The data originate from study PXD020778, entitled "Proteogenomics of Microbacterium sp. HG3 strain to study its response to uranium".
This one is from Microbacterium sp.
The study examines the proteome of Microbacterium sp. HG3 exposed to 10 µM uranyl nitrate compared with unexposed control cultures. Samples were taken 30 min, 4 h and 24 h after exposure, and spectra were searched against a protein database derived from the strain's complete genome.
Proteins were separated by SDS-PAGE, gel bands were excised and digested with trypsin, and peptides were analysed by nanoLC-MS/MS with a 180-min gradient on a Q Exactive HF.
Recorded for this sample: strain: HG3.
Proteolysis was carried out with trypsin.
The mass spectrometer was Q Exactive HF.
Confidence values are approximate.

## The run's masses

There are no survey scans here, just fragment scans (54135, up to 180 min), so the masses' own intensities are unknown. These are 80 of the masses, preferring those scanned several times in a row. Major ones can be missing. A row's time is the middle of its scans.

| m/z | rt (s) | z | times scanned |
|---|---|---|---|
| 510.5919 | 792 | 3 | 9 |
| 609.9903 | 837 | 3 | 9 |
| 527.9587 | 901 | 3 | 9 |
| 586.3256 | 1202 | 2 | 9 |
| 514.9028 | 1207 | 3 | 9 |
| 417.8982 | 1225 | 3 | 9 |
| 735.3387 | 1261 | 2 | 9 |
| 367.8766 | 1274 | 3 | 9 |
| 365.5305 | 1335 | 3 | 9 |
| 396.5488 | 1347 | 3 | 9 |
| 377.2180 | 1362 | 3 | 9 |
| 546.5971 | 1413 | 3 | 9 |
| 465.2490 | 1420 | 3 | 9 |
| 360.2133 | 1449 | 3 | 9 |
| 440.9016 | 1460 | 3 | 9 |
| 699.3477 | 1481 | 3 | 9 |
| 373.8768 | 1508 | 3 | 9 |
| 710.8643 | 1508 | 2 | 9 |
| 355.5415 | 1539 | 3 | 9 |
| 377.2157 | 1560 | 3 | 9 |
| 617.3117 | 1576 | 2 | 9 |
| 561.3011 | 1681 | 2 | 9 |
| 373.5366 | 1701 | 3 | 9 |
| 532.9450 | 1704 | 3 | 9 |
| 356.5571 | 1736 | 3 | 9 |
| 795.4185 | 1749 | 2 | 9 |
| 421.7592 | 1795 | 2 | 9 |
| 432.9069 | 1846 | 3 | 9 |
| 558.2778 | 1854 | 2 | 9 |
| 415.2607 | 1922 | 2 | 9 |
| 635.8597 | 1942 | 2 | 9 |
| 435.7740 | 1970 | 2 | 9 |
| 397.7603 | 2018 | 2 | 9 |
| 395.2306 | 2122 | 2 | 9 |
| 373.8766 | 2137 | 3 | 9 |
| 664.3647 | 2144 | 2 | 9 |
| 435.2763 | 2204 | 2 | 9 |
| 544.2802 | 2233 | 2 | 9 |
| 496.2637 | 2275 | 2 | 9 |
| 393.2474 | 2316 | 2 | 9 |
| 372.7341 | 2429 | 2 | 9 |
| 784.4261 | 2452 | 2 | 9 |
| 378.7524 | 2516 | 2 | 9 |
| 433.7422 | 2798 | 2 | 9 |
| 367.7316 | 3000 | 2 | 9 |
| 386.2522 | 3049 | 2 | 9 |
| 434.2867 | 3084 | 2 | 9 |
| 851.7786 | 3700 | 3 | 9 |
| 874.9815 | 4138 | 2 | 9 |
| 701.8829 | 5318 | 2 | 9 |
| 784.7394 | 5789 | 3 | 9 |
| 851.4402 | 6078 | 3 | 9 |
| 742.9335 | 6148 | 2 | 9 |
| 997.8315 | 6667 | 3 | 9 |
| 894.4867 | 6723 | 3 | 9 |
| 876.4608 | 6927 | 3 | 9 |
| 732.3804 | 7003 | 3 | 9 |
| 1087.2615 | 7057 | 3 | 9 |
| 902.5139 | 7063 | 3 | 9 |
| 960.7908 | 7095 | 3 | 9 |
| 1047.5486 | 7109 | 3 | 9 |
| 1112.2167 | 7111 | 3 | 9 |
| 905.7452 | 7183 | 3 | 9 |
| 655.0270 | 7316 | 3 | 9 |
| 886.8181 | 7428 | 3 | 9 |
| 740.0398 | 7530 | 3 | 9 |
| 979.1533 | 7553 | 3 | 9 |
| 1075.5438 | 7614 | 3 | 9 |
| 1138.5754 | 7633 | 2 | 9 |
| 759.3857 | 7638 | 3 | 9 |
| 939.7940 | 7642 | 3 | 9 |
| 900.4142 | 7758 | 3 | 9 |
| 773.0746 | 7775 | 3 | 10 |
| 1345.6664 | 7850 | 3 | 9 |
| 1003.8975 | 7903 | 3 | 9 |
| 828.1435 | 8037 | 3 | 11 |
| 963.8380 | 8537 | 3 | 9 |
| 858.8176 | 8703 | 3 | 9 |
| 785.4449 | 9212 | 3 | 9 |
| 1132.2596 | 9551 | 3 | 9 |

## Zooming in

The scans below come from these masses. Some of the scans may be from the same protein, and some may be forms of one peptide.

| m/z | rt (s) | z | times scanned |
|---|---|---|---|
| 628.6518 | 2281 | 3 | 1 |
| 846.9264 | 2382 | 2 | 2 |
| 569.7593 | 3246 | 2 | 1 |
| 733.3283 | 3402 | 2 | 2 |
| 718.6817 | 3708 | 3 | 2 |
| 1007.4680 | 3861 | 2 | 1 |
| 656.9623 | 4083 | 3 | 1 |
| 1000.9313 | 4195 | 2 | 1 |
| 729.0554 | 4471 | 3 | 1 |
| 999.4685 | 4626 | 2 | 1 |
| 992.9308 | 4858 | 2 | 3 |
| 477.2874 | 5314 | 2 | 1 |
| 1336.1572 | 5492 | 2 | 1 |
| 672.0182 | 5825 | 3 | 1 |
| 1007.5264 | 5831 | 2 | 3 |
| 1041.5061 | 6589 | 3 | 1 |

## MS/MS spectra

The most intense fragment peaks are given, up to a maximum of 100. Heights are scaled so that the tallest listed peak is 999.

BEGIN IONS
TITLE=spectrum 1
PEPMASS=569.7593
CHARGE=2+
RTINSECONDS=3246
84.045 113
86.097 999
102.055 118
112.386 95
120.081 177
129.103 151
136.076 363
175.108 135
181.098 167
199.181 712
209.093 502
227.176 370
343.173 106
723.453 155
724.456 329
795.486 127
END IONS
Matched peaks: 84.05 imm. E-H2O, 86.10 imm. L/I, 102.06 imm. E, 175.11 y2, 199.18 a2, 227.18 b2
Suggested sequence: LIEM[+15.9949]GMEGSVG (prob. 35%); or LIEMGM[+15.9949]EGSVG (prob. 20%)
Source protein: Fe-S cluster assembly protein SufB (sufB, A0ACD4BAD8, Microbacterium maritypicum), if the peptide is right

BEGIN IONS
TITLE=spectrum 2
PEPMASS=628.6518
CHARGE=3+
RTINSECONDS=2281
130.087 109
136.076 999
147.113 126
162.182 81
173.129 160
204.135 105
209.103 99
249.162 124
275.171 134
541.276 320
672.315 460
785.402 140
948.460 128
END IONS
Matched peaks: 130.09 y1-NH3, 136.08 imm. Y, 147.11 y1, 173.13 a2, 209.10 internal HA, 541.28 y5, 672.32 y6, 785.40 y7, 948.46 y8
Suggested sequence: VTM[+15.9949]KYPSIYLMGEHAK (prob. 90%)
Source protein: Fe-S cluster assembly protein SufB (sufB, A0ACD4BAD8, Microbacterium maritypicum)

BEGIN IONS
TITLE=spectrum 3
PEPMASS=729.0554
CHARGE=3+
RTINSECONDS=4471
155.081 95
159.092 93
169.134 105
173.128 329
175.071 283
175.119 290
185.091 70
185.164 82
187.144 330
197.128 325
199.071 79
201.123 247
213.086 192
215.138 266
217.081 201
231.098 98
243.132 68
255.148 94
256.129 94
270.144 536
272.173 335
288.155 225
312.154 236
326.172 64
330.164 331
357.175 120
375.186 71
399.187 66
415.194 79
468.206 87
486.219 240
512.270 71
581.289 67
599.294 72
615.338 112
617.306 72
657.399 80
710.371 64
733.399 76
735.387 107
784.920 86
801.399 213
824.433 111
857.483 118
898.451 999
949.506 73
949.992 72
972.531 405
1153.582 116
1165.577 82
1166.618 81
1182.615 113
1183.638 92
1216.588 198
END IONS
Matched peaks: 175.07 b2, 175.12 y1, 255.15 y2-NH3, 270.14 b3-H2O, 272.17 y2, 288.16 b3, 312.15 internal LSE-H2O, 330.16 internal LSE, 357.18 b4-H2O, 375.19 b4, 486.22 b5-H2O, 599.29 b6-H2O, 617.31 b6, 735.39 y14²⁺, 784.92 y15²⁺, 949.51 y18²⁺, 1165.58 y11-NH3, 1182.62 y11
Suggested sequence: SSLSELVSSLPTSGEVSPRPR (prob. 90%)

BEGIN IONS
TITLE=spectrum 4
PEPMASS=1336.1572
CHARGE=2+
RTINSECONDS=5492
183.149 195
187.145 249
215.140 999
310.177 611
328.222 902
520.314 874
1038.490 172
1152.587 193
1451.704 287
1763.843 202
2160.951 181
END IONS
Matched peaks: 187.15 a2, 215.14 b2, 310.18 y2, 328.22 b3, 520.31 y4, 1038.49 y9, 1451.70 y12
Suggested sequence: TLIIADEDSYVHYIEGC[+57.0215]TAPIYK (prob. 90%)
Source protein: Fe-S cluster assembly protein SufB (sufB, A0ACD4BAD8, Microbacterium maritypicum)

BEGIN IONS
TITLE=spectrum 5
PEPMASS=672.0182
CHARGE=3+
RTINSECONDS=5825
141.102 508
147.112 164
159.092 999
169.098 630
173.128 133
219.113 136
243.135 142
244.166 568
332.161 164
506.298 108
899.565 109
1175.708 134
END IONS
Matched peaks: 147.11 y1, 159.09 imm. W, 219.11 b2, 244.17 y2, 506.30 y4
Suggested sequence: FAALNTAVWSGGSFVYVPK (prob. 60%)
Source protein: Fe-S cluster assembly protein SufB (sufB, A0ACD4BAD8, Microbacterium maritypicum), if the peptide is right

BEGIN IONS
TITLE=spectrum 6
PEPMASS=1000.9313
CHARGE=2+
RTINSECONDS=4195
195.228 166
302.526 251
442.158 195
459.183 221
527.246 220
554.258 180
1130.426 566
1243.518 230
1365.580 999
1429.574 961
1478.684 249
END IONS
Matched peaks: 442.16 b5-NH3, 459.18 b5, 554.26 b6-H2O, 1130.43 y9, 1243.52 y10, 1365.58 y11-CH4SO, 1429.57 y11
Suggested sequence: SEGNAIWLDADM[+15.9949]C[+57.0215]SPYR (prob. 90%)
Source protein: Tyrosine--tRNA ligase (tyrS, A0AAD3ZYT3, Microbacterium maritypicum)

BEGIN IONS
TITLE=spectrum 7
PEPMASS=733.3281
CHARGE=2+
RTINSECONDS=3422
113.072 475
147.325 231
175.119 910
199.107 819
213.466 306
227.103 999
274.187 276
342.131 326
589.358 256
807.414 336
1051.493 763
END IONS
Matched peaks: 175.12 y1, 199.11 internal PE-CO, 227.10 internal PE, 274.19 y2, 342.13 internal PED, 589.36 y5, 807.41 y7, 1051.49 y9
Suggested sequence: GMPEDEAM[+15.9949]AMIVR (prob. 80%); or GMPEDEAMAM[+15.9949]IVR (prob. 5%)
Source protein: Fe-S cluster assembly protein SufB (sufB, A0ACD4BAD8, Microbacterium maritypicum)

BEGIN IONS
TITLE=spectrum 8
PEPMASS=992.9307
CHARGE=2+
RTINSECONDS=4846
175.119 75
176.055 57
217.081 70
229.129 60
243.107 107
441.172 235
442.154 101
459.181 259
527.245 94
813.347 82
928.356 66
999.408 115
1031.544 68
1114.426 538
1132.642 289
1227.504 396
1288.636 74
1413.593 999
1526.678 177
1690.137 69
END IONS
Against scan 6, this peptide measures about 16.00 Da lighter. Shared peaks include scan 6's b5. Shifted by that mass: scan 6's y9 to 1114.43, y10 to 1227.50, y11 to 1413.59.
Matched peaks: 175.12 y1, 217.08 b2, 243.11 internal GNA, 441.17 b5-H2O, 442.15 b5-NH3, 459.18 b5, 813.35 y6, 928.36 y7, 999.41 y8, 1114.43 y9, 1227.50 y10, 1413.59 y11, 1526.68 y12
Suggested sequence: SEGNAIWLDADMC[+57.0215]SPYR (prob. 99%)
Source protein: Tyrosine--tRNA ligase (tyrS, A0AAD3ZYT3, Microbacterium maritypicum)

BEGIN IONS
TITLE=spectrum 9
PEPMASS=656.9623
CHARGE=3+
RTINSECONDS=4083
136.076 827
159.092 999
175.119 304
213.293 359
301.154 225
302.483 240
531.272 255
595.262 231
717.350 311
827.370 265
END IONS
Matched peaks: 136.08 imm. Y, 159.09 imm. W, 175.12 y1, 595.26 y4, 717.35 y5-CH4SO, 827.37 b8
Suggested sequence: AFHGEVEGPYTWWSM[+15.9949]R (prob. 60%)

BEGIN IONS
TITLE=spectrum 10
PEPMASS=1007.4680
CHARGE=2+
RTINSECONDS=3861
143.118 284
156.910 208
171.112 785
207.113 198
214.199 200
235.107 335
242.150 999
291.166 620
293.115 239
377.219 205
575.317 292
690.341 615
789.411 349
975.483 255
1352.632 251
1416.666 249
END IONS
Matched peaks: 143.12 a2, 171.11 b2, 207.11 internal AY-CO, 235.11 internal AY, 242.15 b3, 291.17 y3, 293.12 internal YE, 575.32 y6, 690.34 y7, 789.41 y8, 975.48 y9, 1352.63 y12, 1416.67 y14-CH4SO
Suggested sequence: AVAYEGATM[+15.9949]EWVDGNIGSK (prob. 90%)
Source protein: Fe-S cluster assembly protein SufB (sufB, A0ACD4BAD8, Microbacterium maritypicum)

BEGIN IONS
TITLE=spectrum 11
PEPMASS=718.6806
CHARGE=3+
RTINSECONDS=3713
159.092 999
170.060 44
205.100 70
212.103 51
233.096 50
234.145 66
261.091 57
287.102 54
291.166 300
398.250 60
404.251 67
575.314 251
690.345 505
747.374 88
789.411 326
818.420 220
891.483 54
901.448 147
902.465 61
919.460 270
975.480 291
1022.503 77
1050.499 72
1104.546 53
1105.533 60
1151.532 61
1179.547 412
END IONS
Against scan 10, the neutral mass is about 140.10 Da heavier. The peaks in common include scan 10's y3, y6, y8 and y9.
Matched peaks: 159.09 imm. W, 205.10 internal TM-CO, 233.10 internal TM, 234.15 y2, 261.09 internal ME, 291.17 y3, 398.25 b4, 404.25 y4, 575.31 y6, 690.35 b6, 747.37 b7, 789.41 y8, 818.42 b8, 901.45 b9-H2O, 919.46 b9, 975.48 y9, 1022.50 a10, 1050.50 b10, 1104.55 y10, 1179.55 b11
Suggested sequence: RAVAYEGATMEWVDGNIGSK (prob. 99%)
Source protein: Fe-S cluster assembly protein SufB (sufB, A0ACD4BAD8, Microbacterium maritypicum)

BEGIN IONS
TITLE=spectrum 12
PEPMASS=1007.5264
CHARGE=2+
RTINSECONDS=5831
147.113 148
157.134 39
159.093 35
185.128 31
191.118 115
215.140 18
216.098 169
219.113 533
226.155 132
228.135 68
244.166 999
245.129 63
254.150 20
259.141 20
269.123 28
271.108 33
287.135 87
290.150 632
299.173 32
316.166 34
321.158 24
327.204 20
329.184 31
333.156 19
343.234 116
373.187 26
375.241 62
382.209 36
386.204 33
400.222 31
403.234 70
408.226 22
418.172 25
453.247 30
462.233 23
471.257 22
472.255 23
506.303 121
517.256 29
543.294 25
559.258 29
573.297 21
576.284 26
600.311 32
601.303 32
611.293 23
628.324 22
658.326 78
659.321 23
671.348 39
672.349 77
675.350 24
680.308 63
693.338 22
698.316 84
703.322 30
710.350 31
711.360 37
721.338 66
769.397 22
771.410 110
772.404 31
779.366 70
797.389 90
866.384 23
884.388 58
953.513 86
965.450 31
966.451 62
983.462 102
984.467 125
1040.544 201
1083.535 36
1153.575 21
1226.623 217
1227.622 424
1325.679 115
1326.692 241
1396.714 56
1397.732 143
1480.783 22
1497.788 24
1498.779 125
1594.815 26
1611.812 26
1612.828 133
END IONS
Matched peaks: 147.11 y1, 157.13 internal AL-CO, 159.09 imm. W, 185.13 internal AL, 191.12 a2, 216.10 internal NT, 219.11 b2, 226.16 y2-H2O, 228.14 internal LN, 244.17 y2, 269.12 internal NTA-H2O, 287.14 internal NTA, 290.15 b3, 299.17 internal ALN, 329.18 internal LNT, 343.23 y3, 373.19 internal VWS, 375.24 a4, 386.20 internal NTAV, 400.22 internal ALNT, 403.23 b4, 506.30 y4, 600.31 b6-H2O, 601.30 b6-NH3, 671.35 b7-H2O, 771.41 b8-NH3, 953.51 y9, 1040.54 y10, 1226.62 y11, 1325.68 y12, 1396.71 y13, 1497.79 y14, 1611.81 y15
Suggested sequence: FAALNTAVWSGGSFVYVPK (prob. 99%)
Source protein: Fe-S cluster assembly protein SufB (sufB, A0ACD4BAD8, Microbacterium maritypicum)

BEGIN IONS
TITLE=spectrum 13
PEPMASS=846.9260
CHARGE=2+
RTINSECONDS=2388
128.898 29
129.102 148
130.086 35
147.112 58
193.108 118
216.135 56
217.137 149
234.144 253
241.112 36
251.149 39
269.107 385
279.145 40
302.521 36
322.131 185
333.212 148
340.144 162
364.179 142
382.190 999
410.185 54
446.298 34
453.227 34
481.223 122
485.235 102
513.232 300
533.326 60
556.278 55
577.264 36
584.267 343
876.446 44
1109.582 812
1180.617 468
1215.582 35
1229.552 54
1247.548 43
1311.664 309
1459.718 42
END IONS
Matched peaks: 129.10 y1-H2O, 130.09 y1-NH3, 147.11 y1, 216.14 y2-H2O, 217.14 a2, 234.14 y2, 241.11 internal HM-CO, 251.15 internal IH, 269.11 internal HM, 333.21 y3, 340.14 internal HMA, 364.18 b3-H2O, 382.19 b3, 446.30 y4, 453.23 internal IHMA, 485.24 a4, 513.23 b4, 533.33 y5, 577.26 internal PYTQS, 584.27 b5, 1109.58 y10, 1180.62 y11, 1229.55 b11-H2O, 1247.55 b11, 1311.66 y12
Suggested sequence: MIHMAPYTQSSIVSK (prob. 99%)
Source protein: Fe-S cluster assembly protein SufB (sufB, A0ACD4BAD8, Microbacterium maritypicum)

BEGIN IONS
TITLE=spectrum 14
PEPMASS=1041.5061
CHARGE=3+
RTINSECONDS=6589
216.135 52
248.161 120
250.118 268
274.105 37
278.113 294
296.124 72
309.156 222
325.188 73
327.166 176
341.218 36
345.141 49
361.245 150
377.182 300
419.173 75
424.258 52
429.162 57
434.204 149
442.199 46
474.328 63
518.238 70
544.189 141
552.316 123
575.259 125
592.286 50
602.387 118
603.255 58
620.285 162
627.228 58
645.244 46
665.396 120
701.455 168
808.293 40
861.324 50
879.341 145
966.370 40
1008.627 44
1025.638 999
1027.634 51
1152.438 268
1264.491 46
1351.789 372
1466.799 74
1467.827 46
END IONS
Matched peaks: 248.16 y2, 250.12 a2, 274.11 internal SAD, 278.11 b2, 309.16 internal PTQ-H2O, 325.19 internal PNI, 327.17 internal PTQ, 341.22 internal IVQ, 345.14 internal ASAD, 361.25 y3, 377.18 b3, 424.26 internal PNIV, 429.16 internal PSED, 434.20 b4, 474.33 y4, 544.19 internal PSEDD, 552.32 internal PNIVQ, 592.29 a5, 602.39 y5, 603.26 b5-NH3, 620.29 b5, 665.40 internal PNIVQI, 701.46 y6, 1025.64 y9, 1264.49 b11, 1351.79 y12, 1466.80 y13
Suggested sequence: NYVGWPSEDDTYASADPTQPNIVQILTK (prob. 90%)

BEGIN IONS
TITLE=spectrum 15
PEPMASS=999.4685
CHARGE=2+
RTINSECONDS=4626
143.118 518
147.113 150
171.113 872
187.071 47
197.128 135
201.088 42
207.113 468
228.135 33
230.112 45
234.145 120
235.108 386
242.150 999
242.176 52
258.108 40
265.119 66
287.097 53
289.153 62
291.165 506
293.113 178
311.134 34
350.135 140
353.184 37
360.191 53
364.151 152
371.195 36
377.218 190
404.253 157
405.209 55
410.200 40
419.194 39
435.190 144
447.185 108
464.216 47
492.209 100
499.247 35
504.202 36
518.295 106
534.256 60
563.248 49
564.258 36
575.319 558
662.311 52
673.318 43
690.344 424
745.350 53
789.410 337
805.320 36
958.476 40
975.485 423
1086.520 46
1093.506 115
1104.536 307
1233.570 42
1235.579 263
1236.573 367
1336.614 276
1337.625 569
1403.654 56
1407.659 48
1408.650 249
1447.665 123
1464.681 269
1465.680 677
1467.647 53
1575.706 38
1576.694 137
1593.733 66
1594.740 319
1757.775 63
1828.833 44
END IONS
Relative to scan 10, this peptide measures about 16.00 Da lighter. Recurring here: that scan's b2, b3, y3, y6, y7, y8 and y9. Moved by the same mass: scan 10's y12 to 1336.61.
Matched peaks: 143.12 a2, 147.11 y1, 171.11 b2, 187.07 internal EG, 207.11 internal AY-CO, 228.14 internal NI, 230.11 internal GAT, 234.15 y2, 235.11 internal AY, 242.15 b3, 258.11 internal EGA, 265.12 internal YE-CO, 287.10 internal DGN, 291.17 y3, 293.11 internal YE, 350.14 internal YEG, 364.15 internal AYE, 377.22 a4, 404.25 y4, 405.21 b4, 518.30 y5, 534.26 b5, 575.32 y6, 662.31 b7, 673.32 y7-NH3, 690.34 y7, 745.35 b8-H2O, 789.41 y8, 958.48 y9-NH3, 975.49 y9, 1086.52 y10-H2O, 1104.54 y10, 1235.58 y11, 1236.57 y11 isotope, 1336.61 y12, 1407.66 y13, 1447.67 y14-NH3, 1464.68 y14, 1575.71 y15-H2O, 1576.69 b15-H2O, 1593.73 y15
Suggested sequence: AVAYEGATMEWVDGNIGSK (prob. 99%)
Source protein: Fe-S cluster assembly protein SufB (sufB, A0ACD4BAD8, Microbacterium maritypicum)

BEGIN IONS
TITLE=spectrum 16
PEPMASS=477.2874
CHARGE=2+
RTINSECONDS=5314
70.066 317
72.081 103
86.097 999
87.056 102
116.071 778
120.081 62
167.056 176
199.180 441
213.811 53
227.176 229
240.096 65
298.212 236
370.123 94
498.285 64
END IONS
Matched peaks: 70.07 imm. P, 86.10 imm. L/I, 87.06 imm. N, 116.07 y1, 199.18 a2, 227.18 b2, 298.21 b3
Suggested sequence: LLAILAENP (prob. 90%)

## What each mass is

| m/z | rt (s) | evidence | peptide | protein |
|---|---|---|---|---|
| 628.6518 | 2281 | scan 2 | VTM[+15.9949]KYPSIYLMGEHAK | sufB |
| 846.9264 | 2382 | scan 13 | MIHMAPYTQSSIVSK | sufB |
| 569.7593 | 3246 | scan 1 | LIEM[+15.9949]GMEGSVG (only a guess) | sufB, if the peptide is right |
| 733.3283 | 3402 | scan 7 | GMPEDEAM[+15.9949]AMIVR (site uncertain) | sufB |
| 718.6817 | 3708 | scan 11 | RAVAYEGATMEWVDGNIGSK | sufB |
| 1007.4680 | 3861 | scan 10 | AVAYEGATM[+15.9949]EWVDGNIGSK | sufB |
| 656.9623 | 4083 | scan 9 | AFHGEVEGPYTWWSM[+15.9949]R (uncertain) | - |
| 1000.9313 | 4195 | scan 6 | SEGNAIWLDADM[+15.9949]C[+57.0215]SPYR | tyrS |
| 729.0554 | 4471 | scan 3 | SSLSELVSSLPTSGEVSPRPR | - |
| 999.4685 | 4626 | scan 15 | AVAYEGATMEWVDGNIGSK | sufB |
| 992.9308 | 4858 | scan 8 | SEGNAIWLDADMC[+57.0215]SPYR | tyrS |
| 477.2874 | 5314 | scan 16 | LLAILAENP | - |
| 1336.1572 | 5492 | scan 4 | TLIIADEDSYVHYIEGC[+57.0215]TAPIYK | sufB |
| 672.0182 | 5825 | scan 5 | FAALNTAVWSGGSFVYVPK (uncertain) | sufB, if the peptide is right |
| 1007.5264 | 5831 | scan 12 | FAALNTAVWSGGSFVYVPK | sufB |
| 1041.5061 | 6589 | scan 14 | NYVGWPSEDDTYASADPTQPNIVQILTK | - |

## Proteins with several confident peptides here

- Scans 2, 4, 7, 10, 11, 12, 13 and 15: 7 peptides of Fe-S cluster assembly protein SufB (sufB, A0ACD4BAD8, Microbacterium maritypicum). These scans cover residues 179-197, 222-244, 282-317, 338-352 and 429-441 of its 472 residues. Scans 1 and 5 may belong here too.